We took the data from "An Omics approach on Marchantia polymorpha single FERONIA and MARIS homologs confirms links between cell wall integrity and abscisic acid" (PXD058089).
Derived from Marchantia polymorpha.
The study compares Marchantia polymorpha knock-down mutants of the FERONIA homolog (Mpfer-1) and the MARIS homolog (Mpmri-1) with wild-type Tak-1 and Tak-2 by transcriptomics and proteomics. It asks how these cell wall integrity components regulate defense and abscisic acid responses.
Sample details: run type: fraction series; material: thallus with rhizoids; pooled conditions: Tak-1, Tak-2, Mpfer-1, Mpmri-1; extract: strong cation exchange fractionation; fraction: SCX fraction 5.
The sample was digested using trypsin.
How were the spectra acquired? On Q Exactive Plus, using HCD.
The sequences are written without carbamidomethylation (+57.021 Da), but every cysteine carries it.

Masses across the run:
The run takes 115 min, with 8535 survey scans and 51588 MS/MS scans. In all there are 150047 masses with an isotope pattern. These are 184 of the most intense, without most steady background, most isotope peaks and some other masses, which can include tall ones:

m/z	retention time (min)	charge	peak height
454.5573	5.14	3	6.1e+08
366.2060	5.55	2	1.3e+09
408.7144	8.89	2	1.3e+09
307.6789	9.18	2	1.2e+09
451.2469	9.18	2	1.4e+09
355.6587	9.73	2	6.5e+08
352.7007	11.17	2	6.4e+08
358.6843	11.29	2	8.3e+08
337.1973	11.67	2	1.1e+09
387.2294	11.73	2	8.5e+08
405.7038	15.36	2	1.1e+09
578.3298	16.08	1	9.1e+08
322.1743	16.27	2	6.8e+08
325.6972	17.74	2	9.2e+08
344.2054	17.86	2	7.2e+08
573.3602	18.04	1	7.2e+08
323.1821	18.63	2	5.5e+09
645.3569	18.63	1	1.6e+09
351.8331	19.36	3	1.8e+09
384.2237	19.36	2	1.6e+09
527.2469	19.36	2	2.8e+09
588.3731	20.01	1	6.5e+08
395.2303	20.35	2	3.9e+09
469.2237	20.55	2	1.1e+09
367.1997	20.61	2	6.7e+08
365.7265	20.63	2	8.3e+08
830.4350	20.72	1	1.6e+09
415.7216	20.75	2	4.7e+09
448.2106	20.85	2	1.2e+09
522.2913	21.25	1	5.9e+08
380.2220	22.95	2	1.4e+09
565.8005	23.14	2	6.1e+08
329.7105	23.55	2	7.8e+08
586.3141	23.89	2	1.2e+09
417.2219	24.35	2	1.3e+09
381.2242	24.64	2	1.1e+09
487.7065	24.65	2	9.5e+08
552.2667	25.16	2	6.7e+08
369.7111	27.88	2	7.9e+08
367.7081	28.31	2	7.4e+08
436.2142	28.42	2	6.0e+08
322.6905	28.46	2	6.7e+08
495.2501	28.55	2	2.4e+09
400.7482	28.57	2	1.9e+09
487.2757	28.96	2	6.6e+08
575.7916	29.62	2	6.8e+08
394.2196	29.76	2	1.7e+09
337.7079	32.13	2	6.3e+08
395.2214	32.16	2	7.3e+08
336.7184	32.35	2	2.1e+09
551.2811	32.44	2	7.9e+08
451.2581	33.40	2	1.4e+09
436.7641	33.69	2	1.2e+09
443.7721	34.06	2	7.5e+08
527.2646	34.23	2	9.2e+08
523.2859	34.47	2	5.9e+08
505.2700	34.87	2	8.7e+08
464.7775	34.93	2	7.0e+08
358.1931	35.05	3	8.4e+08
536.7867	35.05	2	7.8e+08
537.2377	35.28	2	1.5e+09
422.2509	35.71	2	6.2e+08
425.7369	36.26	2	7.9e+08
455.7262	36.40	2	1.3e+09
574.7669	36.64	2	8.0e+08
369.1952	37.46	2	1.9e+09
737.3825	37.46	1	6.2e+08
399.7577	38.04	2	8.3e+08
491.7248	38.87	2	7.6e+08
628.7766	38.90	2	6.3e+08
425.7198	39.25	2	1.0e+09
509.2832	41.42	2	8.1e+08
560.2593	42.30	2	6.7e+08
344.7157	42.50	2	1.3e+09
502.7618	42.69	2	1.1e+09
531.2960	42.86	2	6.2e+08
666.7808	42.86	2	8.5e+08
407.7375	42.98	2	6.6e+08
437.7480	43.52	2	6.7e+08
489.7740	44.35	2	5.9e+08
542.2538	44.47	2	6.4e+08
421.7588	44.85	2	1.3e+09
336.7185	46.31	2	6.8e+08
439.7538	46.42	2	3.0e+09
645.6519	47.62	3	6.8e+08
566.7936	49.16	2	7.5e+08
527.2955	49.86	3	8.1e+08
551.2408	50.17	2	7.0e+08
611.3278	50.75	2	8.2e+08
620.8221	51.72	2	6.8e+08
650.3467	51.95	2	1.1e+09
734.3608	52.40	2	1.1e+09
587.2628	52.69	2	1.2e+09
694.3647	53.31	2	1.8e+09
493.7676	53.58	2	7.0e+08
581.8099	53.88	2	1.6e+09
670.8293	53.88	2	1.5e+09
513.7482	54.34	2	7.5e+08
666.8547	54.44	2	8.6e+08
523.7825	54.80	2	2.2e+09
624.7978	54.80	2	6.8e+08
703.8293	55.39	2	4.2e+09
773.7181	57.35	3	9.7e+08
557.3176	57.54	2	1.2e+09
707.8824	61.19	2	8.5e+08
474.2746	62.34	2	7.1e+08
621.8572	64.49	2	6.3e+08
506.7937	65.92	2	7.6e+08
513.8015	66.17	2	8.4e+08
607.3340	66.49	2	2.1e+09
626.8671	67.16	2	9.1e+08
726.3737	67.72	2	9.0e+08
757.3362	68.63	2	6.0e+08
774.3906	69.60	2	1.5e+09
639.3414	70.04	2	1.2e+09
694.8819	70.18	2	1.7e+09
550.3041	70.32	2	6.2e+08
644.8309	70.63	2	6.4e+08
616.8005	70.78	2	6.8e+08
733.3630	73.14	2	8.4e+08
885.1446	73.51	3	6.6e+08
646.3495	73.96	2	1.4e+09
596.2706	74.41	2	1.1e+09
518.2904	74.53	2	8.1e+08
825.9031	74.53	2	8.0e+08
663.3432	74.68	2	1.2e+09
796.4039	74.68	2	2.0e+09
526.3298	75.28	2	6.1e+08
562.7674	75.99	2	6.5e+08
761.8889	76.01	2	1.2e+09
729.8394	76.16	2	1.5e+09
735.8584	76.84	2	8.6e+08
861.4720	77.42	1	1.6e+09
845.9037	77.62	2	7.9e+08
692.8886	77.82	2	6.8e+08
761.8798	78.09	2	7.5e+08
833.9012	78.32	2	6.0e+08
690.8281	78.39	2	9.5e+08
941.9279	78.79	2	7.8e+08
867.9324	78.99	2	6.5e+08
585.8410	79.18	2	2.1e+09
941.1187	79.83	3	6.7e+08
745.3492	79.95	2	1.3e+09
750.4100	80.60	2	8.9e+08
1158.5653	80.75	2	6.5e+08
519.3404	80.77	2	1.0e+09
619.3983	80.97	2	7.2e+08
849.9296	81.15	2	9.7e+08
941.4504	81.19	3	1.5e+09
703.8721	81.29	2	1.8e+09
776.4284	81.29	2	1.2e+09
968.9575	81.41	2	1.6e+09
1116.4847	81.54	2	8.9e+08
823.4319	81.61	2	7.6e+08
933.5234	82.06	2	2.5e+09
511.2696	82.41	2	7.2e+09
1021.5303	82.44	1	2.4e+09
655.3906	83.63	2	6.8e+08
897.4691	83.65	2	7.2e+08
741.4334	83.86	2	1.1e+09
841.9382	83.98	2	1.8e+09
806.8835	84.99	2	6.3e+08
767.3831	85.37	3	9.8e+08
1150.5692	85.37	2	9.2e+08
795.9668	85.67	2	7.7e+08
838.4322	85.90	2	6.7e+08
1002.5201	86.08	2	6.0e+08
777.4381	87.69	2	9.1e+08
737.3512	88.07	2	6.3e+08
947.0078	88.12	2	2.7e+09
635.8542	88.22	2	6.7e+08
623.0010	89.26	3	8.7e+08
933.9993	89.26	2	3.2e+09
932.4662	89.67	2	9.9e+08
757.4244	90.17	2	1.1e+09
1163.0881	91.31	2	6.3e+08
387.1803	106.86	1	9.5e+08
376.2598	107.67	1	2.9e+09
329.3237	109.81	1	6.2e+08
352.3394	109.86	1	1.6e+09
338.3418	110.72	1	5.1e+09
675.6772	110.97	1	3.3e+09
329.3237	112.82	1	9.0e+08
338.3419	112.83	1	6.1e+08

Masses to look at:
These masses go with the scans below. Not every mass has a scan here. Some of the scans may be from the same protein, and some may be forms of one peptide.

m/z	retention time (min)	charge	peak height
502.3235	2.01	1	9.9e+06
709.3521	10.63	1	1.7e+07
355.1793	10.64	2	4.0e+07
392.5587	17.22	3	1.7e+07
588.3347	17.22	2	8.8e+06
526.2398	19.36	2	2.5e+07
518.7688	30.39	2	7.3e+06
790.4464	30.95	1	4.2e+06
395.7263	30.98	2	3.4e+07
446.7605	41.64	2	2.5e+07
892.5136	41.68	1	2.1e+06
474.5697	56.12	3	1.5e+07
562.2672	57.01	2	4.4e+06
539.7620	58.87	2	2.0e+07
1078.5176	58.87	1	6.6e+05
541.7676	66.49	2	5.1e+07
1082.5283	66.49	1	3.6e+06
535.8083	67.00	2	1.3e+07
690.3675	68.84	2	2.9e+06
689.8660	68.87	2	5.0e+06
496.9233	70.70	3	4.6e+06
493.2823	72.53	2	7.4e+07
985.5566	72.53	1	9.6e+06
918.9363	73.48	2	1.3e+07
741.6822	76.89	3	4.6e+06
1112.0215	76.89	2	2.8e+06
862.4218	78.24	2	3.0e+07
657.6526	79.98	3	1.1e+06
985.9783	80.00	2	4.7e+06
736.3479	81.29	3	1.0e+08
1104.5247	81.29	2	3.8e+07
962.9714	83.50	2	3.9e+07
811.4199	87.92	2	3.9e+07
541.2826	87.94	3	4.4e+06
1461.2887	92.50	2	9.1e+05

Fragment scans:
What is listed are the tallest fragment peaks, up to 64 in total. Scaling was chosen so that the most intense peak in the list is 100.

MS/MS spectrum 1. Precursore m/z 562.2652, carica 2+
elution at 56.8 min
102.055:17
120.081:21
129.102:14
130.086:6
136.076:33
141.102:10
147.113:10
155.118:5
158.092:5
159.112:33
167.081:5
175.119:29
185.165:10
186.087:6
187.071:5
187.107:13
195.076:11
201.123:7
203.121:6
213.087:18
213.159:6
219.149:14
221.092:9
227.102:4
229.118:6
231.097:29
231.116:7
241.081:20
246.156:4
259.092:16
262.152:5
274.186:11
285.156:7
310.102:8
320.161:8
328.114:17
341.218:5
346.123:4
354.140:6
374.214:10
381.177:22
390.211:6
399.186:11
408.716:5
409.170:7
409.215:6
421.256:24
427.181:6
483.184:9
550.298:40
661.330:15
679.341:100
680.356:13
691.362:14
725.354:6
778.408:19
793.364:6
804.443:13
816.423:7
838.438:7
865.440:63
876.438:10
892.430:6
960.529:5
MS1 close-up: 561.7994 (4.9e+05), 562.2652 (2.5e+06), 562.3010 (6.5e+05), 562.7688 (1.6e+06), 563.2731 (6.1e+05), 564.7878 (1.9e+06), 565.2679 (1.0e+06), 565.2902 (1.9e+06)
Assignment: EESVEEFVR (prob. 0.99)
From: Amine oxidase domain-containing protein (AXG93_3040s1110, A0A176W104)
Matched peaks: 102.055 a1 | 120.081 imm(F) | 158.092 y1-NH3 | 159.112 int SV-CO | 175.119 y1 | 187.107 int SV | 201.123 int VE-CO | 229.118 int VE | 231.097 a2 | 241.081 b2-H2O | 259.092 b2 | 274.186 y2 | 328.114 b3-H2O | 346.123 b3 | 421.256 y3 | 427.181 b4-H2O | 550.298 y4 | 661.330 y5-H2O | 679.341 y5 | 778.408 y6 | 865.440 y7
Likely co-fragmented peptide: DTHEPTGEPESLWGK, 3+, precursor 561.59. Ions: 147.113 y1 | 354.140 b3 | 390.211 y3 | 483.184 b4 | 816.423 y7

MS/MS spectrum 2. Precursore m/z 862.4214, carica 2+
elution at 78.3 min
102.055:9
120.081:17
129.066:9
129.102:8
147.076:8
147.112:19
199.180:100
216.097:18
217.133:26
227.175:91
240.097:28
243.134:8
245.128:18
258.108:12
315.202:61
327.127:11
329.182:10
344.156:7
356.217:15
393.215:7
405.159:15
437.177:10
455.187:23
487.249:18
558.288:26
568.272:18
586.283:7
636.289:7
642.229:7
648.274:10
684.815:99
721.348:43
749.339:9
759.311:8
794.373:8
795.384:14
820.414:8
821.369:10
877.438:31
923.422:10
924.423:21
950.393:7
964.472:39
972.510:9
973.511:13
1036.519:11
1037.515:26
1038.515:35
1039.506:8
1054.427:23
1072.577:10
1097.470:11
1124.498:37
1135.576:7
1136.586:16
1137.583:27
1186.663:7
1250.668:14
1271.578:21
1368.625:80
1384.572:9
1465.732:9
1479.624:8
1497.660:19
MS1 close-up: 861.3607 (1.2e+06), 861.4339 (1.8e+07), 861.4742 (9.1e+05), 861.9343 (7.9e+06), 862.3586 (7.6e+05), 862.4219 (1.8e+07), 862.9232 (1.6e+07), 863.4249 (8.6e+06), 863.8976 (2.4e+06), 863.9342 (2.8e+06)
Assignment: LIEPFCSGVYAGDPAK (prob. 0.99)
From: Amine oxidase domain-containing protein (AXG93_3040s1110, A0A176W104)
Matched peaks: 102.055 imm(E) | 120.081 imm(F) | 129.066 int AG | 129.102 y1-H2O | 147.112 y1 | 199.180 a2 | 217.133 int PF-CO | 227.175 b2 | 243.134 int IE | 245.128 int PF | 315.202 y3 | 356.217 b3 | 405.159 int PFC | 487.249 y5 | 558.288 y6 | 636.289 y12²⁺ | 684.815 y13²⁺ | 721.348 y7 | 749.339 y14²⁺ | 820.414 y8 | 877.438 y9 | 964.472 y10 | 1124.498 y11 | 1271.578 y12 | 1368.625 y13 | 1497.660 y14
Likely co-fragmented peptide: EQSQLVIESWQM[Oxidation]VK, 2+, precursor 860.93. Ions: 258.108 b2 | 393.215 y3 | 586.283 b5 | 923.422 y7 | 1135.576 y9

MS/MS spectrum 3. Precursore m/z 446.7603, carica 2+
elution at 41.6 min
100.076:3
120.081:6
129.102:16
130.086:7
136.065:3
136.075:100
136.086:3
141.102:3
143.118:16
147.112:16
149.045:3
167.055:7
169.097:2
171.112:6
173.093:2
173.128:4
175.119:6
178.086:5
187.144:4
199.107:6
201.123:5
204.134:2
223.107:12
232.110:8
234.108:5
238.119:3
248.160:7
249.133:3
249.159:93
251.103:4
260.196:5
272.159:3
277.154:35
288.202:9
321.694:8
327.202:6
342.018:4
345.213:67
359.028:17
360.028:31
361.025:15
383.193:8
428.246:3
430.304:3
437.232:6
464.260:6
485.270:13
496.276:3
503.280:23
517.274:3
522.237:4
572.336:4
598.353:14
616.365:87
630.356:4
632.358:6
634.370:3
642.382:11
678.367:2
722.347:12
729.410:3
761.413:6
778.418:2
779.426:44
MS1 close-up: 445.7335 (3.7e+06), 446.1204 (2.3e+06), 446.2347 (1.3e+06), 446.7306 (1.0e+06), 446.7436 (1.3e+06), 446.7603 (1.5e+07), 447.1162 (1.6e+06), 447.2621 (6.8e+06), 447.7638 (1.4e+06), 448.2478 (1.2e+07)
Assignment: IYLGTPTK (prob. 0.99)
From: Amine oxidase domain-containing protein (AXG93_3040s1110, A0A176W104)
Matched peaks: 129.102 y1-H2O | 130.086 y1-NH3 | 136.075 imm(Y) | 143.118 int LG-CO | 147.112 y1 | 171.112 int LG | 199.107 int TP | 248.160 y2 | 249.159 a2 | 272.159 int LGT | 277.154 b2 | 327.202 y3-H2O | 345.213 y3 | 428.246 y4-H2O | 485.270 y5-H2O | 503.280 y5 | 598.353 y6-H2O | 616.365 y6 | 761.413 y7-H2O | 779.426 y7

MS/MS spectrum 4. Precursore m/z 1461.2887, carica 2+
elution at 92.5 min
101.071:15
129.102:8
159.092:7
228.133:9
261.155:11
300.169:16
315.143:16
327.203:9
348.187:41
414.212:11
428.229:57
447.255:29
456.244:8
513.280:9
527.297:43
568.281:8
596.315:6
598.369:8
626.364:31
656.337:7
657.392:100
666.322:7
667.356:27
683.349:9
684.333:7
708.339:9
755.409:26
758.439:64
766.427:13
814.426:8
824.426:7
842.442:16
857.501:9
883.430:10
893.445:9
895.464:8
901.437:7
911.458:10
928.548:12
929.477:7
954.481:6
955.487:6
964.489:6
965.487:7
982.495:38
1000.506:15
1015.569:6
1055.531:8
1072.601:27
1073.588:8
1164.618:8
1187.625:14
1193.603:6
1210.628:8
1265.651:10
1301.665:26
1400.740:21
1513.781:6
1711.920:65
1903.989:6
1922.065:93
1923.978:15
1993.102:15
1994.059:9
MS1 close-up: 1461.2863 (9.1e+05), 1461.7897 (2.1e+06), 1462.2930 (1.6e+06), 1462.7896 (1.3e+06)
Assignment: LWQVVESSAPLPTIVNDGSAVTPIVSNK (prob. 0.99)
From: Amine oxidase domain-containing protein (AXG93_3040s1110, A0A176W104)
Matched peaks: 101.071 imm(Q) | 129.102 y1-H2O | 159.092 imm(W) | 228.133 int QV | 261.155 y2 | 300.169 b2 | 315.143 int WQ | 327.203 int QVV | 348.187 y3 | 414.212 int WQV | 428.229 b3 | 447.255 y4 | 456.244 int QVVE | 513.280 int WQVV | 527.297 b4 | 598.369 a5 | 626.364 b5 | 657.392 y6 | 755.409 b6 | 758.439 y7 | 824.426 b7-H2O | 842.442 b7 | 857.501 y8 | 911.458 b8-H2O | 928.548 y9 | 929.477 b8 | 982.495 b9-H2O | 1000.506 b9 | 1015.569 y10 | 1072.601 y11 | 1187.625 y12 | 1193.603 b11-NH3 | 1210.628 b11 | 1301.665 y13 | 1400.740 y14 | 1711.920 y17 | 1922.065 y19 | 1993.102 y20

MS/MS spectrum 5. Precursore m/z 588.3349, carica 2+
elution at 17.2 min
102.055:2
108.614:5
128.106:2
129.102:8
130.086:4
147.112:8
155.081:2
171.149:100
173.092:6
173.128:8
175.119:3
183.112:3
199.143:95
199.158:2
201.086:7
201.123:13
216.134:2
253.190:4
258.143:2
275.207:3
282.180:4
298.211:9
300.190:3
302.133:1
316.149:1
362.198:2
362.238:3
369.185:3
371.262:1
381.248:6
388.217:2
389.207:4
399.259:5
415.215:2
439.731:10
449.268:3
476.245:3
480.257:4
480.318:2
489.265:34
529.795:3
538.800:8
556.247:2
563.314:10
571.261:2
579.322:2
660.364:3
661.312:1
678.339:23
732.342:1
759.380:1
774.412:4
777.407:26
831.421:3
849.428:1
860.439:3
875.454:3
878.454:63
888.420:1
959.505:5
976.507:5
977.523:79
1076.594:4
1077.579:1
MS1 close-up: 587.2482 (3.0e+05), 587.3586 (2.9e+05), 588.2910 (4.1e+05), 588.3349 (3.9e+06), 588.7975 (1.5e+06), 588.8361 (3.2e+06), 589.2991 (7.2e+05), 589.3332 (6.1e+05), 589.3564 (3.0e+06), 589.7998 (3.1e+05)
Assignment: VVVTVDNSSKK (prob. 0.99)
From: CRAL-TRIO domain-containing protein (AXG93_725s1190, A0A176WE05)
Matched peaks: 129.102 y1-H2O | 130.086 y1-NH3 | 147.112 y1 | 171.149 a2 | 173.128 int VT-CO | 183.112 int VT-H2O | 199.143 b2 | 201.123 int VT | 216.134 int SK | 275.207 y2 | 282.180 int VVT-H2O | 298.211 b3 | 300.190 int VVT | 316.149 int TVD | 362.238 y3 | 371.262 a4 | 381.248 b4-H2O | 389.207 y7²⁺ | 399.259 b4 | 415.215 int VTVD | 439.731 y8²⁺ | 449.268 y4 | 480.257 y9-H2O²⁺ | 480.318 b5-H2O | 489.265 y9²⁺ | 529.795 y10-H2O²⁺ | 538.800 y10²⁺ | 563.314 y5 | 579.322 precursor-H2O²⁺ | 661.312 y6-NH3 | 678.339 y6 | 777.407 y7 | 860.439 y8-H2O | 878.454 y8 | 959.505 y9-H2O | 977.523 y9 | 1076.594 y10

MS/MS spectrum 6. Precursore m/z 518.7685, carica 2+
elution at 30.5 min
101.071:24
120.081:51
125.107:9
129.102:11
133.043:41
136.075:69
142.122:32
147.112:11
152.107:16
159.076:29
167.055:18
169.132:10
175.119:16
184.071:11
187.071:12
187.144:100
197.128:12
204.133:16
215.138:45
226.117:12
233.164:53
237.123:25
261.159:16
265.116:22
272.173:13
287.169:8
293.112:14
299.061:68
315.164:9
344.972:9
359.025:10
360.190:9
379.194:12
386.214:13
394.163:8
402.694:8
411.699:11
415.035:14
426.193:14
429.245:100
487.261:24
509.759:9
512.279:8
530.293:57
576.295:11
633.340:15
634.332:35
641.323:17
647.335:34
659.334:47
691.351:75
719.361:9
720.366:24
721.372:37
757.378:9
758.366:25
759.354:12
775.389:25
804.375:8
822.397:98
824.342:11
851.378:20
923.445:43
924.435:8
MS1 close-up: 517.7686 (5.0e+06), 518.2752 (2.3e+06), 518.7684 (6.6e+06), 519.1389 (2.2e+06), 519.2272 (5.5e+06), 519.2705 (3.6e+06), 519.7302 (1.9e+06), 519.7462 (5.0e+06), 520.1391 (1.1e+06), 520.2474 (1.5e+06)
Assignment: LTYETPQGK (prob. 0.99)
From: Amine oxidase domain-containing protein (AXG93_3040s1110, A0A176W104)
Matched peaks: 101.071 imm(Q) | 129.102 y1-H2O | 136.075 imm(Y) | 147.112 y1 | 187.144 a2 | 197.128 b2-H2O | 204.133 y2 | 215.138 b2 | 226.117 int PQ | 237.123 int TY-CO | 265.116 int TY | 293.112 int YE | 315.164 y3-NH3 | 360.190 b3-H2O | 394.163 int TYE | 402.694 y7-H2O²⁺ | 411.699 y7²⁺ | 429.245 y4 | 509.759 precursor-H2O²⁺ | 512.279 y5-H2O | 530.293 y5 | 641.323 y6-H2O | 659.334 y6 | 822.397 y7 | 923.445 y8

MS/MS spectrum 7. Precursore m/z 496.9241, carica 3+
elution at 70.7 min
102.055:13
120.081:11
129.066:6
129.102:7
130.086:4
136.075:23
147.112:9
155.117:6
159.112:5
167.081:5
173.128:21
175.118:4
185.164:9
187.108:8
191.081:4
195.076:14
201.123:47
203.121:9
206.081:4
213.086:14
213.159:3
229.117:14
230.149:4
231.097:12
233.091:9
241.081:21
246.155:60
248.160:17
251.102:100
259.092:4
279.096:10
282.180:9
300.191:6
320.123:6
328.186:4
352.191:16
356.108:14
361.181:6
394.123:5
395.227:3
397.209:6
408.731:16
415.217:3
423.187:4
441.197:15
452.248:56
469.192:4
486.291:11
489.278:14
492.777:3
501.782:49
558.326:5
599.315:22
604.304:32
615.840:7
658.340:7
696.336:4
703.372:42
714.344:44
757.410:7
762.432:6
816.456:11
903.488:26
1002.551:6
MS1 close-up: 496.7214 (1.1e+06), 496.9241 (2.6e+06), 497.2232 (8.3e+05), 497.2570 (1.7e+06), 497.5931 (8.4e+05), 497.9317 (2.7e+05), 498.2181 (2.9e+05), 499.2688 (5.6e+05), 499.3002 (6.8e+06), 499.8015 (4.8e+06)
Assignment: EEDIVSIVDKDAR (prob. 0.99)
From: Amine oxidase domain-containing protein (AXG93_3040s1110, A0A176W104)
Matched peaks: 102.055 a1 | 159.112 int VS-CO | 173.128 int SI-CO | 175.118 y1 | 185.164 int IV-CO | 187.108 int VS | 201.123 int SI | 213.159 int IV | 229.117 int DI | 231.097 a2 | 241.081 b2-H2O | 246.155 y2 | 259.092 b2 | 282.180 int IVS-H2O | 300.191 int IVS | 328.186 int DIV | 352.191 y6²⁺ | 356.108 b3-H2O | 361.181 y3 | 408.731 y7²⁺ | 415.217 int DIVS | 452.248 y8²⁺ | 469.192 b4-H2O | 489.278 y4 | 492.777 y9-H2O²⁺ | 501.782 y9²⁺ | 558.326 y10²⁺ | 604.304 y5 | 615.840 y11²⁺ | 703.372 y6 | 816.456 y7 | 903.488 y8 | 1002.551 y9
Likely co-fragmented peptide: DYDFGFTK, 2+, precursor 496.72. Ions: 147.112 y1 | 248.160 y2 | 279.096 b2 | 394.123 b3 | 395.227 y3 | 599.315 y5 | 714.344 y6

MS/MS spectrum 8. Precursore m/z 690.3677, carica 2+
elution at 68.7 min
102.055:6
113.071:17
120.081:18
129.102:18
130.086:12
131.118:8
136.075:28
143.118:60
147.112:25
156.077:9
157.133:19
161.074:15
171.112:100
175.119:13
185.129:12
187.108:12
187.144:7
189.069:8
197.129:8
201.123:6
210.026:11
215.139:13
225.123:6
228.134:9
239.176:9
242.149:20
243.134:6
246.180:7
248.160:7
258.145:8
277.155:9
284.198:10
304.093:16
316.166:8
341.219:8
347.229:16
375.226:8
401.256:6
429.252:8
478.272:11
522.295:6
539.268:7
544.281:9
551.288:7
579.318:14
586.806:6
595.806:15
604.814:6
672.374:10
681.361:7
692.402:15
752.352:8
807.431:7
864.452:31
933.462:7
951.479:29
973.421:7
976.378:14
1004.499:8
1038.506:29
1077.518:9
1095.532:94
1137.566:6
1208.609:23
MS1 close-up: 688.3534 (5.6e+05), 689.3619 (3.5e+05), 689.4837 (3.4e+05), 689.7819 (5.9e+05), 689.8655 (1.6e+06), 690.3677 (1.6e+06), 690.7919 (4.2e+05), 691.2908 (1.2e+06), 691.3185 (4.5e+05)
Assignment: VALGSSGDLTMTVK as its M+1 isotope (prob. 0.99)
From: Amine oxidase domain-containing protein (AXG93_3040s1110, A0A176W104)
Matched peaks: 129.102 y1-H2O | 130.086 y1-NH3 | 143.118 a2 | 147.112 y1 | 157.133 int AL-CO | 171.112 b2 | 185.129 int AL | 187.144 int LT-CO | 197.129 int LT-H2O | 201.123 int TV | 215.139 int LT | 242.149 int ALG | 246.180 y2 | 258.145 int LGS | 284.198 b3 | 341.219 b4 | 347.229 y3 | 478.272 y4 | 539.268 y11-H2O²⁺ | 579.318 y5 | 595.806 y12-H2O²⁺ | 604.814 y12²⁺ | 681.361 precursor-NH3²⁺ | 692.402 y6 | 807.431 y7 | 864.452 y8 | 933.462 y9-H2O | 951.479 y9 | 1038.506 y10 | 1077.518 y11-H2O | 1095.532 y11 | 1208.609 y12

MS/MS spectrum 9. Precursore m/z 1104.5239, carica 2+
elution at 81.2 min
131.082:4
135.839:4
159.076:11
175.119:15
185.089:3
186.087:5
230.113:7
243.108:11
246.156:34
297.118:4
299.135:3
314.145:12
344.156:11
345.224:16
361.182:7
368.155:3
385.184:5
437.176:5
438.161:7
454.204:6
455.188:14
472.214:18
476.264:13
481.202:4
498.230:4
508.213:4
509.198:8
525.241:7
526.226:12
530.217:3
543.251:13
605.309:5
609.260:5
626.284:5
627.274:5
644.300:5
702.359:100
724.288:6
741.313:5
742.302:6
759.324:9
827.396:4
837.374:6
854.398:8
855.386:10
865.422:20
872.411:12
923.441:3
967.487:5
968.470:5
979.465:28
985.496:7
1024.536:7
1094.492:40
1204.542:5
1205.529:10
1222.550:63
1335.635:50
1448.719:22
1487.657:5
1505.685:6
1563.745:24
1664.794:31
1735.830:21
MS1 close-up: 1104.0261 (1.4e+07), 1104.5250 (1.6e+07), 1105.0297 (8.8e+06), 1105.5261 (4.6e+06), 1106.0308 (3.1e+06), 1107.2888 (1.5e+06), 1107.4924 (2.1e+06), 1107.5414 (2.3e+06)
Assignment: SAANQATDLLQDNYPEMVAR as its M+1 isotope (prob. 0.99)
From: CRAL-TRIO domain-containing protein (AXG93_725s1190, A0A176WE05)
Matched peaks: 131.082 a2 | 159.076 b2 | 175.119 y1 | 186.087 int AN | 230.113 b3 | 243.108 int NQ | 246.156 y2 | 314.145 int ANQ | 344.156 b4 | 345.224 y3 | 385.184 int AANQ | 454.204 b5-H2O | 455.188 b5-NH3 | 472.214 b5 | 476.264 y4 | 525.241 b6-H2O | 526.226 b6-NH3 | 543.251 b6 | 605.309 y5 | 626.284 b7-H2O | 627.274 b7-NH3 | 644.300 b7 | 702.359 y6 | 741.313 b8-H2O | 742.302 b8-NH3 | 759.324 b8 | 854.398 b9-H2O | 855.386 b9-NH3 | 865.422 y7 | 872.411 b9 | 923.441 y16-H2O²⁺ | 967.487 b10-H2O | 968.470 b10-NH3 | 979.465 y8 | 985.496 b10 | 1094.492 y9 | 1204.542 y10-H2O | 1205.529 y10-NH3 | 1222.550 y10 | 1335.635 y11 | 1448.719 y12 | 1505.685 b14 | 1563.745 y13 | 1664.794 y14 | 1735.830 y15

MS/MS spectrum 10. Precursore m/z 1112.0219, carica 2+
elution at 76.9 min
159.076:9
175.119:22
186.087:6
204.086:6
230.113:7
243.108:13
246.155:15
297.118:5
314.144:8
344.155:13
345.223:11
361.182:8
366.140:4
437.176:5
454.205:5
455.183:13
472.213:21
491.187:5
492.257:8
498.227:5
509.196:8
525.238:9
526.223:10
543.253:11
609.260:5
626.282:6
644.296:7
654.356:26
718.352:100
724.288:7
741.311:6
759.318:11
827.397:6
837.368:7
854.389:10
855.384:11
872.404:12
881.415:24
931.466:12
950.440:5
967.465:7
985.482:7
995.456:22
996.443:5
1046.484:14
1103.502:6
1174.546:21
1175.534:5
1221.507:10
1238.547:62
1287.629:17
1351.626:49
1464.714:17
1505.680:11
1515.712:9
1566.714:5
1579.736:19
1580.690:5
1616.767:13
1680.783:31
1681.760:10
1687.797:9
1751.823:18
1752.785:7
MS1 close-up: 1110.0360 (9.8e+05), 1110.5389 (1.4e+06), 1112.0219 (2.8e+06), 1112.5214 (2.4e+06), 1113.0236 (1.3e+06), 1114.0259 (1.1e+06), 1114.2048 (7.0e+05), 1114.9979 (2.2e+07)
Assignment: SAANQATDLLQDNYPEM[Oxidation]VAR (prob. 0.99)
From: CRAL-TRIO domain-containing protein (AXG93_725s1190, A0A176WE05)
Matched peaks: 159.076 b2 | 175.119 y1 | 186.087 int AN | 230.113 b3 | 243.108 int NQ | 246.155 y2 | 314.144 int ANQ | 344.155 b4 | 345.223 y3 | 454.205 b5-H2O | 455.183 b5-NH3 | 472.213 b5 | 492.257 y4 | 525.238 b6-H2O | 526.223 b6-NH3 | 543.253 b6 | 626.282 b7-H2O | 644.296 b7 | 654.356 y6-CH4SO | 718.352 y6 | 741.311 b8-H2O | 759.318 b8 | 854.389 b9-H2O | 855.384 b9-NH3 | 872.404 b9 | 881.415 y7 | 931.466 y8-CH4SO | 985.482 b10 | 995.456 y8 | 1046.484 y9-CH4SO | 1103.502 precursor-NH3²⁺ | 1174.546 y10-CH4SO | 1221.507 y10-NH3 | 1238.547 y10 | 1287.629 y11-CH4SO | 1351.626 y11 | 1464.714 y12 | 1505.680 b14 | 1579.736 y13 | 1680.783 y14 | 1751.823 y15

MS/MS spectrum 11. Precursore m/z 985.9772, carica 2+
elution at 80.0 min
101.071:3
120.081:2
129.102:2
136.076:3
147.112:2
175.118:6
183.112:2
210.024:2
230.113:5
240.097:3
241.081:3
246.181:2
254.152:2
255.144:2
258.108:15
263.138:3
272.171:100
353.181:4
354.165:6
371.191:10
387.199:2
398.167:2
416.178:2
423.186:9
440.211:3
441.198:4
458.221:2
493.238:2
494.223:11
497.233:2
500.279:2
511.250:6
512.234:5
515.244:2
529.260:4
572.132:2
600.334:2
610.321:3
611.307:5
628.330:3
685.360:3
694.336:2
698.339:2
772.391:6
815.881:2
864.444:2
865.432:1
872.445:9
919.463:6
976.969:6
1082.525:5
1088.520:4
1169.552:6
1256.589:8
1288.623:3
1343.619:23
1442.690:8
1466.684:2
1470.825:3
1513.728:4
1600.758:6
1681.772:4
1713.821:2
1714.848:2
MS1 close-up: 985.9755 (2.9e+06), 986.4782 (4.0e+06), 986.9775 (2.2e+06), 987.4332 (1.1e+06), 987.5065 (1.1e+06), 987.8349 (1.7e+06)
Assignment: QELSAVSSSYFSGQLDPR (prob. 0.99)
From: Amine oxidase domain-containing protein (AXG93_3040s1110, A0A176W104)
Matched peaks: 101.071 a1 | 120.081 imm(F) | 136.076 imm(Y) | 175.118 y1 | 230.113 a2 | 240.097 b2-H2O | 241.081 b2-NH3 | 255.144 y2-NH3 | 258.108 b2 | 272.171 y2 | 353.181 b3-H2O | 354.165 b3-NH3 | 371.191 b3 | 387.199 y3 | 398.167 int SYF | 440.211 b4-H2O | 441.198 b4-NH3 | 458.221 b4 | 500.279 y4 | 511.250 b5-H2O | 512.234 b5-NH3 | 529.260 b5 | 600.334 a6 | 610.321 b6-H2O | 611.307 b6-NH3 | 628.330 b6 | 685.360 y6 | 698.339 b7-NH3 | 772.391 y7 | 919.463 y8 | 976.969 precursor-H2O²⁺ | 1082.525 y9 | 1169.552 y10 | 1256.589 y11 | 1343.619 b13 | 1442.690 y13 | 1513.728 y14 | 1600.758 y15 | 1681.772 b16-H2O | 1713.821 y16

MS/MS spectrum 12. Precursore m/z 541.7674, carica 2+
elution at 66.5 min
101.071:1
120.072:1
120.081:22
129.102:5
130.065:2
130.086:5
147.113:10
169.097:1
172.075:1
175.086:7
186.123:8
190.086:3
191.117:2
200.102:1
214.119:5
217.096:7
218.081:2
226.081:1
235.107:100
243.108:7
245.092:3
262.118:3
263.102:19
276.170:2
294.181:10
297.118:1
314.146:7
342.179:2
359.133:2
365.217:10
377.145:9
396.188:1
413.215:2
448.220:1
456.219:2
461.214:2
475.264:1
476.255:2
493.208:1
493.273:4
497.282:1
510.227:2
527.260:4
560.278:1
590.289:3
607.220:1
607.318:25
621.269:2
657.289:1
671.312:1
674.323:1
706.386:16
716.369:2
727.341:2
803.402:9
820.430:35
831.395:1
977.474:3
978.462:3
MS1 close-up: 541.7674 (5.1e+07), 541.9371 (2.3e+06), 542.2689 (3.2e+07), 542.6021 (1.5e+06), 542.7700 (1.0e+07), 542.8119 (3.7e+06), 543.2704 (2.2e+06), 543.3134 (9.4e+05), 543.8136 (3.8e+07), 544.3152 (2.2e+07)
Assignment: DFNVNQAFK (prob. 0.99)
From: CRAL-TRIO domain-containing protein (AXG93_725s1190, A0A176WE05)
Matched peaks: 101.071 imm(Q) | 120.081 imm(F) | 129.102 y1-H2O | 130.086 y1-NH3 | 147.113 y1 | 186.123 int NV-CO | 200.102 int QA | 214.119 int NV | 235.107 a2 | 243.108 int NQ | 245.092 b2-H2O | 262.118 int FN | 263.102 b2 | 276.170 y2-H2O | 294.181 y2 | 314.146 int NQA | 342.179 int VNQ | 359.133 b3-H2O | 365.217 y3 | 377.145 b3 | 413.215 int VNQA | 456.219 int NVNQ | 461.214 int NQAF | 475.264 y4-H2O | 493.273 y4 | 590.289 y5-NH3 | 607.318 y5 | 706.386 y6 | 803.402 y7-NH3 | 820.430 y7

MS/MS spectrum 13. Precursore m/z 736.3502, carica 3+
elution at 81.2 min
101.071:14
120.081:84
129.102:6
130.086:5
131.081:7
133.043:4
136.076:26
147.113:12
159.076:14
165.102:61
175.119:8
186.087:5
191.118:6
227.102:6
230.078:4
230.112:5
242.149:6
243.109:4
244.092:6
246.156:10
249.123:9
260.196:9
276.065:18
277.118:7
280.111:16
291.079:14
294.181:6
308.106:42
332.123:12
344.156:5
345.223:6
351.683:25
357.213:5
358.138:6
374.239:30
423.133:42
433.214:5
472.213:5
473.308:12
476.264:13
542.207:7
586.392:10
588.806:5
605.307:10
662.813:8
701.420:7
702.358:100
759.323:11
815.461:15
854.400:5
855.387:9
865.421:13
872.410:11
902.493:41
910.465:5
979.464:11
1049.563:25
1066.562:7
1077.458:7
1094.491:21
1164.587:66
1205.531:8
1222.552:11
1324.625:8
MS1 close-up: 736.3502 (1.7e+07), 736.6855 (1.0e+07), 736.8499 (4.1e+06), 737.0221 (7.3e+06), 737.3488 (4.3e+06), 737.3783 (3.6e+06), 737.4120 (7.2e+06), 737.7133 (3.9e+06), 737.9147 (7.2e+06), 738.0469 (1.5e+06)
Against scan 10, the neutral mass is about 16.00 Da lighter. Shared peaks include that scan's b3, b4, b5, b8, b9, y1, y2 and y3. Shifted by that mass: scan 10's y4 to 476.264, y6 to 702.358, y7 to 865.421, y8 to 979.464, y10 to 1222.552.
Assignment: SAANQATDLLQDNYPEMVAR (prob. 0.99)
From: CRAL-TRIO domain-containing protein (AXG93_725s1190, A0A176WE05)
Matched peaks: 101.071 imm(Q) | 131.081 a2 | 136.076 imm(Y) | 159.076 b2 | 175.119 y1 | 230.112 b3 | 246.156 y2 | 344.156 b4 | 345.223 y3 | 351.683 y6²⁺ | 358.138 int QDN | 433.214 y7²⁺ | 472.213 b5 | 476.264 y4 | 605.307 y5 | 702.358 y6 | 759.323 b8 | 854.400 b9-H2O | 855.387 b9-NH3 | 865.421 y7 | 872.410 b9 | 979.464 y8 | 1077.458 y9-NH3 | 1094.491 y9 | 1205.531 y10-NH3 | 1222.552 y10

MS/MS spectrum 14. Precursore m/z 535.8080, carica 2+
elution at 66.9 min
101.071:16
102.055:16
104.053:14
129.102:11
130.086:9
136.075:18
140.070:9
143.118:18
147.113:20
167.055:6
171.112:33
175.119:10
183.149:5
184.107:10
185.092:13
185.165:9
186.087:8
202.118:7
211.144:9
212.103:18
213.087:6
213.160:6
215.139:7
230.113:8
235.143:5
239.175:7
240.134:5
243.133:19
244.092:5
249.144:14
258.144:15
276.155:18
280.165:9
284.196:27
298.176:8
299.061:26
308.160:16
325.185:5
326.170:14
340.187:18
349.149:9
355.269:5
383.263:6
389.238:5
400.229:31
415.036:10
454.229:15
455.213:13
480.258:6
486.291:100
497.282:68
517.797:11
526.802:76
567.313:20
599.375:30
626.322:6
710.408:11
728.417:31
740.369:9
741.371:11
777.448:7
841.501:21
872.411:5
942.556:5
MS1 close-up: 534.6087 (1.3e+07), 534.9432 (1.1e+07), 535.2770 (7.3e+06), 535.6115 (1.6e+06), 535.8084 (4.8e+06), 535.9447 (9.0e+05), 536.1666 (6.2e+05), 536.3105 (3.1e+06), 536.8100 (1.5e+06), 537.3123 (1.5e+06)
Assignment: QTIEIPLEK (prob. 0.99)
From: CRAL-TRIO domain-containing protein (AXG93_725s1190, A0A176WE05)
Matched peaks: 101.071 a1 | 102.055 imm(E) | 129.102 y1-H2O | 130.086 y1-NH3 | 147.113 y1 | 183.149 int IP-CO | 202.118 a2 | 211.144 int IP | 212.103 b2-H2O | 213.087 b2-NH3 | 215.139 int TI | 230.113 b2 | 243.133 int IE | 258.144 y2-H2O | 276.155 y2 | 325.185 b3-H2O | 326.170 b3-NH3 | 340.187 int EIP | 389.238 y3 | 454.229 b4-H2O | 455.213 b4-NH3 | 486.291 y4 | 526.802 precursor-H2O²⁺ | 567.313 b5-H2O | 599.375 y5 | 710.408 y6-H2O | 728.417 y6 | 777.448 b7-H2O | 841.501 y7 | 942.556 y8
Likely co-fragmented peptide: VALVYGQMNEPPGAR, 3+, precursor 534.61. Ions: 171.112 b2 | 175.119 y1 | 284.196 b3 | 383.263 b4 | 400.229 y4 | 497.282 y5 | 626.322 y6 | 740.369 y7

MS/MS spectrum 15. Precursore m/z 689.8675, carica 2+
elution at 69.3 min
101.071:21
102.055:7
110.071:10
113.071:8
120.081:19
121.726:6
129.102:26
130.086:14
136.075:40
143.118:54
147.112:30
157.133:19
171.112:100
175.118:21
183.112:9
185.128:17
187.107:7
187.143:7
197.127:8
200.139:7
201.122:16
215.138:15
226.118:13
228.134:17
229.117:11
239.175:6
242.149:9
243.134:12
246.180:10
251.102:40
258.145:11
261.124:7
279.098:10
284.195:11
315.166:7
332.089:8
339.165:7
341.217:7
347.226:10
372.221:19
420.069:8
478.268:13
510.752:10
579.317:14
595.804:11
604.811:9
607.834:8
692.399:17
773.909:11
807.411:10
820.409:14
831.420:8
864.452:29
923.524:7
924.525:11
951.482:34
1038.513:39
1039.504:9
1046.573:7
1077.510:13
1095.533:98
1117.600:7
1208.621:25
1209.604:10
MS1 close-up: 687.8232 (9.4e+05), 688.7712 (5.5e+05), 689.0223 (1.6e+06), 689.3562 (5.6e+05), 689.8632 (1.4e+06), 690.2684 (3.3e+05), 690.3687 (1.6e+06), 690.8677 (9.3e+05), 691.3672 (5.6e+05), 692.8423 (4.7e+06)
Assignment: VALGSSGDLTMTVK (prob. 0.99)
From: Amine oxidase domain-containing protein (AXG93_3040s1110, A0A176W104)
Matched peaks: 129.102 y1-H2O | 130.086 y1-NH3 | 143.118 a2 | 147.112 y1 | 157.133 int AL-CO | 171.112 b2 | 183.112 int TV-H2O | 185.128 int AL | 187.143 int LT-CO | 197.127 int LT-H2O | 201.122 int TV | 215.138 int LT | 229.117 int DL | 242.149 int ALG | 246.180 y2 | 258.145 int LGS | 284.195 b3 | 341.217 b4 | 347.226 y3 | 478.268 y4 | 510.752 y10-H2O²⁺ | 579.317 y5 | 595.804 y12-H2O²⁺ | 604.811 y12²⁺ | 692.399 y6 | 864.452 y8 | 951.482 y9 | 1038.513 y10 | 1095.533 y11 | 1208.621 y12

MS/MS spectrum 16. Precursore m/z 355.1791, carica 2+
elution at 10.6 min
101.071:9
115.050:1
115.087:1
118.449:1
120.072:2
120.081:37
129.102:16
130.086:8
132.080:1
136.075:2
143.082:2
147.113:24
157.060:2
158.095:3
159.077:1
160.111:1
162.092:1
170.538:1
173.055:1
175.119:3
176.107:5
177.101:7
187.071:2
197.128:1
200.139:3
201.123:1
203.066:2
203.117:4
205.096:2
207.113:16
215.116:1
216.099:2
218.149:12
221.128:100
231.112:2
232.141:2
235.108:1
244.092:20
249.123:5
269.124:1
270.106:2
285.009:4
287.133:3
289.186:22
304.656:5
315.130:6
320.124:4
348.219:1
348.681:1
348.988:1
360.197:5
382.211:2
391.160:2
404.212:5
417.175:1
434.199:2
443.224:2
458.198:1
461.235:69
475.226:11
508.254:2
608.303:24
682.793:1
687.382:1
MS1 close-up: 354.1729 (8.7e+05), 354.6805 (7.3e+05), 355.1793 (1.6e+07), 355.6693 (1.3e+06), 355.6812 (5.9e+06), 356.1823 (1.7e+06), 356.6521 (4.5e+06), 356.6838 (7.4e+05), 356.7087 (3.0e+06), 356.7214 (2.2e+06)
Assignment: TFGDAAK (prob. 0.99)
From: CRAL-TRIO domain-containing protein (AXG93_725s1190, A0A176WE05)
Matched peaks: 115.087 int AA-CO | 120.081 imm(F) | 129.102 y1-H2O | 130.086 y1-NH3 | 143.082 int AA | 147.113 y1 | 159.077 int DA-CO | 173.055 int GD | 177.101 int FG-CO | 187.071 int DA | 200.139 y2-H2O | 201.123 y2-NH3 | 205.096 int FG | 218.149 y2 | 221.128 a2 | 231.112 b2-H2O | 244.092 int GDA | 249.123 b2 | 289.186 y3 | 304.656 y6²⁺ | 315.130 int GDAA | 320.124 int FGD | 391.160 int FGDA | 404.212 y4 | 443.224 y5-H2O | 461.235 y5 | 608.303 y6

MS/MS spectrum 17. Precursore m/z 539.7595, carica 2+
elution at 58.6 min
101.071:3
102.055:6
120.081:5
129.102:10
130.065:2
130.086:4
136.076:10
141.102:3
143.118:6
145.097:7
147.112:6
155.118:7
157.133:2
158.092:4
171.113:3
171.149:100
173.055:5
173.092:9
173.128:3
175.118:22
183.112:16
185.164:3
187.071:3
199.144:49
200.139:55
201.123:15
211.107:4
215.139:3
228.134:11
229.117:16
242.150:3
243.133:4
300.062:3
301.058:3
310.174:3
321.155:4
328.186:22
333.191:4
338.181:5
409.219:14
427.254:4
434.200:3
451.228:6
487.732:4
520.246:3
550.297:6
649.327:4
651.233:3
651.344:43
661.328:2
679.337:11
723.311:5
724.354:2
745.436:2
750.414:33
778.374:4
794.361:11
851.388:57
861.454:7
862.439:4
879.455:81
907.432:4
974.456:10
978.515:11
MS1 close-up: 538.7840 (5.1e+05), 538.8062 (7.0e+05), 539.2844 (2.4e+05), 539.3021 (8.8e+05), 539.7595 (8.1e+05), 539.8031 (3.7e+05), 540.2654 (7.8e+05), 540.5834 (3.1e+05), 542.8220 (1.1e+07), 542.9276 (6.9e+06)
Assignment: NLGDEVFER (prob. 0.99)
From: Amine oxidase domain-containing protein (AXG93_3040s1110, A0A176W104)
Matched peaks: 102.055 imm(E) | 120.081 imm(F) | 158.092 y1-NH3 | 175.118 y1 | 200.139 a2 | 211.107 b2-NH3 | 228.134 b2 | 434.200 y3-NH3 | 451.228 y3 | 550.297 y4 | 661.328 y5-H2O | 679.337 y5 | 794.361 y6 | 851.388 y7
Likely co-fragmented peptide: VVEVIEAYR, 2+, precursor 539.30. Ions: 199.144 b2 | 328.186 b3 | 338.181 y2 | 409.219 y3 | 427.254 b4 | 651.344 y5 | 750.414 y6 | 879.455 y7

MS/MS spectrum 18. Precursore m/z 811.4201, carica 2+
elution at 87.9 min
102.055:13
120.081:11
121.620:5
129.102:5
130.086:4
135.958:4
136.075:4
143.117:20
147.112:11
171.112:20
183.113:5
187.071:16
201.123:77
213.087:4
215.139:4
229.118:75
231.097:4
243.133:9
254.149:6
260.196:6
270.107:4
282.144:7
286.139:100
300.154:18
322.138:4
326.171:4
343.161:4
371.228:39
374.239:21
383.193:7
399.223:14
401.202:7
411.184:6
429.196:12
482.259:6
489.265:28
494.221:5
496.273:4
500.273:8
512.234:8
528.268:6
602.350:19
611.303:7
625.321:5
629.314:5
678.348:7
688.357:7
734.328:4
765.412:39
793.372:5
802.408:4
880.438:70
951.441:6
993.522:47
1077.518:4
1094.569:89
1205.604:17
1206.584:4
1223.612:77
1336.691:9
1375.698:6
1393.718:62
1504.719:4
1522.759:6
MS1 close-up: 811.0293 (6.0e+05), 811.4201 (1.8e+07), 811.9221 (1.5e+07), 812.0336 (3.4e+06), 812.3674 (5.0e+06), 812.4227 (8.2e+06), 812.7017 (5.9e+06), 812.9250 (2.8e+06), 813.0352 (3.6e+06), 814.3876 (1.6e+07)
Assignment: VEGLETLDYLDNLK (prob. 0.99)
From: Amine oxidase domain-containing protein (AXG93_3040s1110, A0A176W104)
Matched peaks: 102.055 imm(E) | 129.102 y1-H2O | 130.086 y1-NH3 | 136.075 imm(Y) | 143.117 int GL-CO | 147.112 y1 | 171.112 int GL | 187.071 int EG | 201.123 a2 | 213.087 int ET-H2O | 215.139 int TL | 229.118 b2 | 231.097 int ET | 243.133 int LE | 260.196 y2 | 282.144 int EGL-H2O | 286.139 b3 | 300.154 int EGL | 343.161 int LDN | 371.228 a4 | 374.239 y3 | 399.223 b4 | 401.202 int GLET | 429.196 int EGLE | 489.265 y4 | 500.273 a5 | 528.268 b5 | 602.350 y5 | 611.303 b6-H2O | 629.314 b6 | 688.357 y12-H2O²⁺ | 765.412 y6 | 802.408 precursor-H2O²⁺ | 880.438 y7 | 993.522 y8 | 1094.569 y9 | 1205.604 y10-H2O | 1206.584 y10-NH3 | 1223.612 y10 | 1336.691 y11 | 1375.698 y12-H2O | 1393.718 y12 | 1522.759 y13

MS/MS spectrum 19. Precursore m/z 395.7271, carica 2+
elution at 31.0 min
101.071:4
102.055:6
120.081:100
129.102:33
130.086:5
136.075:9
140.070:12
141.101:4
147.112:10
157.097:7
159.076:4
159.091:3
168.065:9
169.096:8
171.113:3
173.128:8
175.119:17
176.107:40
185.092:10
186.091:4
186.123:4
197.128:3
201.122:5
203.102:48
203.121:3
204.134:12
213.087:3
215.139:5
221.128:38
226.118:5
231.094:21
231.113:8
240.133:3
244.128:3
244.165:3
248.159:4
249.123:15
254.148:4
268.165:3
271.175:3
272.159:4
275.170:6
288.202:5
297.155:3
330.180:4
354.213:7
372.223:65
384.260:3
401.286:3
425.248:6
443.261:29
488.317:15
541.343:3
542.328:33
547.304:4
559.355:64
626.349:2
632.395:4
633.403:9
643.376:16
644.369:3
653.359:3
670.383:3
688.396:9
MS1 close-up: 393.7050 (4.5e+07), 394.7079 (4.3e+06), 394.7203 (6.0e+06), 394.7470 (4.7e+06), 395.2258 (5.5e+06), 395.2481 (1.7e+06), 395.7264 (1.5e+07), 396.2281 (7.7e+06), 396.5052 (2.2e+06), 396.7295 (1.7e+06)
Assignment: FTVAPAGK (prob. 0.99)
From: CRAL-TRIO domain-containing protein (AXG93_725s1190, A0A176WE05)
Matched peaks: 120.081 imm(F) | 129.102 y1-H2O | 130.086 y1-NH3 | 141.101 int AP-CO | 147.112 y1 | 169.096 int AP | 171.113 int VA | 173.128 int TV-CO | 186.123 y2-H2O | 201.122 int TV | 204.134 y2 | 221.128 a2 | 226.118 int PAG | 231.113 b2-H2O | 240.133 int APA | 249.123 b2 | 254.148 int TVA-H2O | 268.165 int VAP | 272.159 int TVA | 275.170 y3 | 297.155 int APAG | 330.180 b3-H2O | 354.213 y4-H2O | 372.223 y4 | 443.261 y5 | 542.328 y6 | 626.349 y7-NH3 | 643.376 y7

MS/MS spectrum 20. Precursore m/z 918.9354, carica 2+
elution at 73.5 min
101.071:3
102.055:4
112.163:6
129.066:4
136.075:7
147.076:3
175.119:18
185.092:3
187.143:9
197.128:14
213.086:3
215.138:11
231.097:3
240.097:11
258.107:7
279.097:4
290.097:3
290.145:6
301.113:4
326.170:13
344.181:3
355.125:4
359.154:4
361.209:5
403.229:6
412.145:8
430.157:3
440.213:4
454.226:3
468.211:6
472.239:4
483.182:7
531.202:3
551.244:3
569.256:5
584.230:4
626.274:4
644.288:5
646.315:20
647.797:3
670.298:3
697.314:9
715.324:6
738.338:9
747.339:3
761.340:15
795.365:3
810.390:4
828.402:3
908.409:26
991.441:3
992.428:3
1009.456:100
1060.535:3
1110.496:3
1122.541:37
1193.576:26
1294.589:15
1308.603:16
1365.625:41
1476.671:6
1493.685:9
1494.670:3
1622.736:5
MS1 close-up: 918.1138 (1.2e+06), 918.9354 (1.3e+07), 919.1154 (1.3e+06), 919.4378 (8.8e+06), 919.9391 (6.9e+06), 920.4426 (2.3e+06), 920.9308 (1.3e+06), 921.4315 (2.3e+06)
Assignment: LTEQGDAITFDNEIDR (prob. 0.99)
From: Amine oxidase domain-containing protein (AXG93_3040s1110, A0A176W104)
Matched peaks: 101.071 imm(Q) | 102.055 imm(E) | 175.119 y1 | 187.143 a2 | 197.128 b2-H2O | 213.086 int TE-H2O | 215.138 b2 | 231.097 int TE | 240.097 int EQ-H2O | 258.107 int EQ | 290.145 y2 | 301.113 int QGD | 326.170 b3-H2O | 344.181 b3 | 359.154 int TEQ | 403.229 y3 | 430.157 int EQGD | 454.226 b4-H2O | 472.239 b4 | 626.274 b6-H2O | 644.288 b6 | 646.315 y5 | 697.314 b7-H2O | 715.324 b7 | 738.338 y13-H2O²⁺ | 747.339 y13²⁺ | 761.340 y6 | 810.390 b8-H2O | 828.402 b8 | 908.409 y7 | 991.441 y8-H2O | 992.428 y8-NH3 | 1009.456 y8 | 1122.541 y9 | 1193.576 y10 | 1308.603 y11 | 1365.625 y12 | 1493.685 y13 | 1622.736 y14

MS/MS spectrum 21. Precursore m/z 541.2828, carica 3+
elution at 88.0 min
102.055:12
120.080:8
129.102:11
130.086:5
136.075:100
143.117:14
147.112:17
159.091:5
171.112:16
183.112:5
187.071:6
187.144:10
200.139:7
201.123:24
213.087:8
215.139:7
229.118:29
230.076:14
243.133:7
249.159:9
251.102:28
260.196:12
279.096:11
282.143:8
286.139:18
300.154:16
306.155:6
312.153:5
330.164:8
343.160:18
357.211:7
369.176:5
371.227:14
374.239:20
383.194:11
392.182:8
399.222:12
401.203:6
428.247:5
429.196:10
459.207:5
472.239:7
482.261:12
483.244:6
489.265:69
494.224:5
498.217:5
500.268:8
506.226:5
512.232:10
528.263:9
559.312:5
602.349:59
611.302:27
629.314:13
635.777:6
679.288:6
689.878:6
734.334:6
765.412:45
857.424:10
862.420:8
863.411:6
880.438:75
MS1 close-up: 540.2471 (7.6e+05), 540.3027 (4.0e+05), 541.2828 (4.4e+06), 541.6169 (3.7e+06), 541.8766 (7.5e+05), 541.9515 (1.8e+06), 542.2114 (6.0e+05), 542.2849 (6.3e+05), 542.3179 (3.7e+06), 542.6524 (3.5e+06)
Same neutral mass as scan 18, in a different charge state and at about the same time. Shared peaks include that scan's b6, y1, y2, y3, y4, y5, y6 and y7.
Assignment: VEGLETLDYLDNLK (prob. 0.99)
From: Amine oxidase domain-containing protein (AXG93_3040s1110, A0A176W104)
Matched peaks: 102.055 imm(E) | 129.102 y1-H2O | 130.086 y1-NH3 | 136.075 imm(Y) | 143.117 int GL-CO | 147.112 y1 | 171.112 int GL | 187.071 int EG | 187.144 int TL-CO | 201.123 a2 | 215.139 int TL | 229.118 b2 | 230.076 int DN | 243.133 int LE | 251.102 int DY-CO | 260.196 y2 | 279.096 int DY | 282.143 int EGL-H2O | 286.139 b3 | 300.154 int EGL | 312.153 int TLD-H2O | 330.164 int TLD | 343.160 int LDN | 357.211 y3-NH3 | 371.227 a4 | 374.239 y3 | 392.182 int LDY | 399.222 b4 | 401.203 int GLET | 429.196 int EGLE | 459.207 int ETLD | 472.239 y4-NH3 | 489.265 y4 | 500.268 a5 | 506.226 int YLDN | 528.263 b5 | 602.349 y5 | 611.302 b6-H2O | 629.314 b6 | 765.412 y6 | 857.424 b8 | 862.420 y7-H2O | 863.411 y7-NH3 | 880.438 y7

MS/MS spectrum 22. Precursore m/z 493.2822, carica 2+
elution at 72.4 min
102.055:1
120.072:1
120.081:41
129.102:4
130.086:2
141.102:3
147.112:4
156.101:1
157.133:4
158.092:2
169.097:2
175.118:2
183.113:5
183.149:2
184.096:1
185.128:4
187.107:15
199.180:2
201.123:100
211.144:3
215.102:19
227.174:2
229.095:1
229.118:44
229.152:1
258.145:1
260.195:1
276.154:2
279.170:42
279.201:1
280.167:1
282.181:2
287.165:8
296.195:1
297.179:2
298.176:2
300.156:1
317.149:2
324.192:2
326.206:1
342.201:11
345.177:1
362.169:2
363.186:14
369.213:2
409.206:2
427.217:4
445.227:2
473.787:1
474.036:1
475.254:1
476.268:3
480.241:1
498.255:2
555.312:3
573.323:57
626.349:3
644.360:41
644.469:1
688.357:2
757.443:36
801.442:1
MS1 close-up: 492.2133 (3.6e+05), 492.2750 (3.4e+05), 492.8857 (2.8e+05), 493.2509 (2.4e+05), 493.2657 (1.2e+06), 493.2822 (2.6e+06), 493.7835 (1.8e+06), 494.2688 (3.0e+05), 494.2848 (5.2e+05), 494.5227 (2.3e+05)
Assignment: DLLAPLSEK (prob. 0.99)
From: Amine oxidase domain-containing protein (AXG93_3040s1110, A0A176W104)
Matched peaks: 102.055 imm(E) | 129.102 y1-H2O | 130.086 y1-NH3 | 141.102 int AP-CO | 147.112 y1 | 157.133 int LA-CO | 169.097 int AP | 183.149 int PL-CO | 185.128 int LA | 199.180 int LL-CO | 201.123 a2 | 211.144 int PL | 227.174 int LL | 229.118 b2 | 258.145 y2-H2O | 276.154 y2 | 280.167 int PLS-H2O | 282.181 int LAP | 287.165 y5²⁺ | 298.176 int PLS | 324.192 b3-H2O | 342.201 b3 | 345.177 y3-H2O | 363.186 y3 | 369.213 int APLS | 427.217 int PLSE | 476.268 y4 | 555.312 y5-H2O | 573.323 y5 | 626.349 y6-H2O | 644.360 y6 | 757.443 y7

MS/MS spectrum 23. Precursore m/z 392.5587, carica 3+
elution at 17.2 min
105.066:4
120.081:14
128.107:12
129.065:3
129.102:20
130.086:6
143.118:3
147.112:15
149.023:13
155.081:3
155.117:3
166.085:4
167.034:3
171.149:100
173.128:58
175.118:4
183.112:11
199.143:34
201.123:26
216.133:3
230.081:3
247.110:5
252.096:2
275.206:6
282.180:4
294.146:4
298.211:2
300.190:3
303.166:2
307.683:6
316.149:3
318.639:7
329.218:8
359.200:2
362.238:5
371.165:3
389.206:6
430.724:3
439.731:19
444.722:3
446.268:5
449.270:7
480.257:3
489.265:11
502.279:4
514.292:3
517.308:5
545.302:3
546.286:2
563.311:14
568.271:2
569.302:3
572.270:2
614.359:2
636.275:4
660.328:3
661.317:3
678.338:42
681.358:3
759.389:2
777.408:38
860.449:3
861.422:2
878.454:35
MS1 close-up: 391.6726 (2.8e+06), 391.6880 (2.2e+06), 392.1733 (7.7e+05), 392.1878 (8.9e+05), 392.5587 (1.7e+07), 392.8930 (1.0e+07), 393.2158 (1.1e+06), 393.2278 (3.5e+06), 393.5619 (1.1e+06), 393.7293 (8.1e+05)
The same neutral mass as scan 5, in a different charge state and at about the same time. Shared peaks include that scan's y4, y5, y6, y7, y7²⁺, y8, y8²⁺ and y9²⁺.
Assignment: VVVTVDNSSKK (prob. 0.99)
From: CRAL-TRIO domain-containing protein (AXG93_725s1190, A0A176WE05)
Matched peaks: 129.102 y1-H2O | 130.086 y1-NH3 | 147.112 y1 | 171.149 a2 | 173.128 int VT-CO | 183.112 int VT-H2O | 199.143 b2 | 201.123 int VT | 216.133 y4-H2O²⁺ | 275.206 y2 | 282.180 int VVT-H2O | 298.211 b3 | 300.190 int VVT | 303.166 int SSK | 316.149 int TVD | 362.238 y3 | 389.206 y7²⁺ | 430.724 y8-H2O²⁺ | 439.731 y8²⁺ | 449.270 y4 | 480.257 y9-H2O²⁺ | 489.265 y9²⁺ | 545.302 y5-H2O | 546.286 y5-NH3 | 563.311 y5 | 660.328 y6-H2O | 661.317 y6-NH3 | 678.338 y6 | 759.389 y7-H2O | 777.408 y7 | 860.449 y8-H2O | 861.422 y8-NH3 | 878.454 y8

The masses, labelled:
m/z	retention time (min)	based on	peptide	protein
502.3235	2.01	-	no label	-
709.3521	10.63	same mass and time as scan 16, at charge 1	TFGDAAK	CRAL-TRIO domain-containing protein (A0A176WE05)
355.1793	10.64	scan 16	TFGDAAK	CRAL-TRIO domain-containing protein (A0A176WE05)
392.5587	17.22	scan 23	VVVTVDNSSKK	CRAL-TRIO domain-containing protein (A0A176WE05)
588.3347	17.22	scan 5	VVVTVDNSSKK	CRAL-TRIO domain-containing protein (A0A176WE05)
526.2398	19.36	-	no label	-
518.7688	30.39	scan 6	LTYETPQGK	Amine oxidase domain-containing protein (A0A176W104)
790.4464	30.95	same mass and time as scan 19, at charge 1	FTVAPAGK	CRAL-TRIO domain-containing protein (A0A176WE05)
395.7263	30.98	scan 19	FTVAPAGK	CRAL-TRIO domain-containing protein (A0A176WE05)
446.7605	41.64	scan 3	IYLGTPTK	Amine oxidase domain-containing protein (A0A176W104)
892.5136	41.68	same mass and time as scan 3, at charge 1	IYLGTPTK	Amine oxidase domain-containing protein (A0A176W104)
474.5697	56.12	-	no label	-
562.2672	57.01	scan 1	EESVEEFVR	Amine oxidase domain-containing protein (A0A176W104)
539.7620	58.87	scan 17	NLGDEVFER	Amine oxidase domain-containing protein (A0A176W104)
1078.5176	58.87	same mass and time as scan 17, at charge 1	NLGDEVFER	Amine oxidase domain-containing protein (A0A176W104)
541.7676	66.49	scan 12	DFNVNQAFK	CRAL-TRIO domain-containing protein (A0A176WE05)
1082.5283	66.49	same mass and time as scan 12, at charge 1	DFNVNQAFK	CRAL-TRIO domain-containing protein (A0A176WE05)
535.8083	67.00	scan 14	QTIEIPLEK	CRAL-TRIO domain-containing protein (A0A176WE05)
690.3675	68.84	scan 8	VALGSSGDLTMTVK as its M+1 isotope	Amine oxidase domain-containing protein (A0A176W104)
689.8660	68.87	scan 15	VALGSSGDLTMTVK	Amine oxidase domain-containing protein (A0A176W104)
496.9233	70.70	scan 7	EEDIVSIVDKDAR	Amine oxidase domain-containing protein (A0A176W104)
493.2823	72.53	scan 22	DLLAPLSEK	Amine oxidase domain-containing protein (A0A176W104)
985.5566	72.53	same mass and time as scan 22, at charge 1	DLLAPLSEK	Amine oxidase domain-containing protein (A0A176W104)
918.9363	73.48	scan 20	LTEQGDAITFDNEIDR	Amine oxidase domain-containing protein (A0A176W104)
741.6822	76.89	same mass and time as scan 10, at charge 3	SAANQATDLLQDNYPEM[Oxidation]VAR	CRAL-TRIO domain-containing protein (A0A176WE05)
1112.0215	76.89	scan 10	SAANQATDLLQDNYPEM[Oxidation]VAR	CRAL-TRIO domain-containing protein (A0A176WE05)
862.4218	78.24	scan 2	LIEPFCSGVYAGDPAK	Amine oxidase domain-containing protein (A0A176W104)
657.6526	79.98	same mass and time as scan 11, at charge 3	QELSAVSSSYFSGQLDPR	Amine oxidase domain-containing protein (A0A176W104)
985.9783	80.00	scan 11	QELSAVSSSYFSGQLDPR	Amine oxidase domain-containing protein (A0A176W104)
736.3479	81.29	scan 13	SAANQATDLLQDNYPEMVAR	CRAL-TRIO domain-containing protein (A0A176WE05)
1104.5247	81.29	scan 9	SAANQATDLLQDNYPEMVAR as its M+1 isotope	CRAL-TRIO domain-containing protein (A0A176WE05)
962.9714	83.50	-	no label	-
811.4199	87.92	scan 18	VEGLETLDYLDNLK	Amine oxidase domain-containing protein (A0A176W104)
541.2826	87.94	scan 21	VEGLETLDYLDNLK	Amine oxidase domain-containing protein (A0A176W104)
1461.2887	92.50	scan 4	LWQVVESSAPLPTIVNDGSAVTPIVSNK	Amine oxidase domain-containing protein (A0A176W104)

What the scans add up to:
- Scans 1, 2, 3, 4, 6, 7, 8, 11, 15, 17, 18, 20, 21 and 22: 12 peptides of Amine oxidase domain-containing protein (AXG93_3040s1110, A0A176W104). These scans cover residues 216-224, 226-250, 342-350, 369-377, 465-477, 692-719, 746-759, 788-801, 806-829 and 899-916 of its 921 residues.
- Scans 5, 9, 10, 12, 13, 14, 16, 19 and 23: 6 peptides of CRAL-TRIO domain-containing protein (AXG93_725s1190, A0A176WE05). These scans cover residues 456-464, 523-529, 577-596, 625-632, 679-687 and 746-756 of its 769 residues.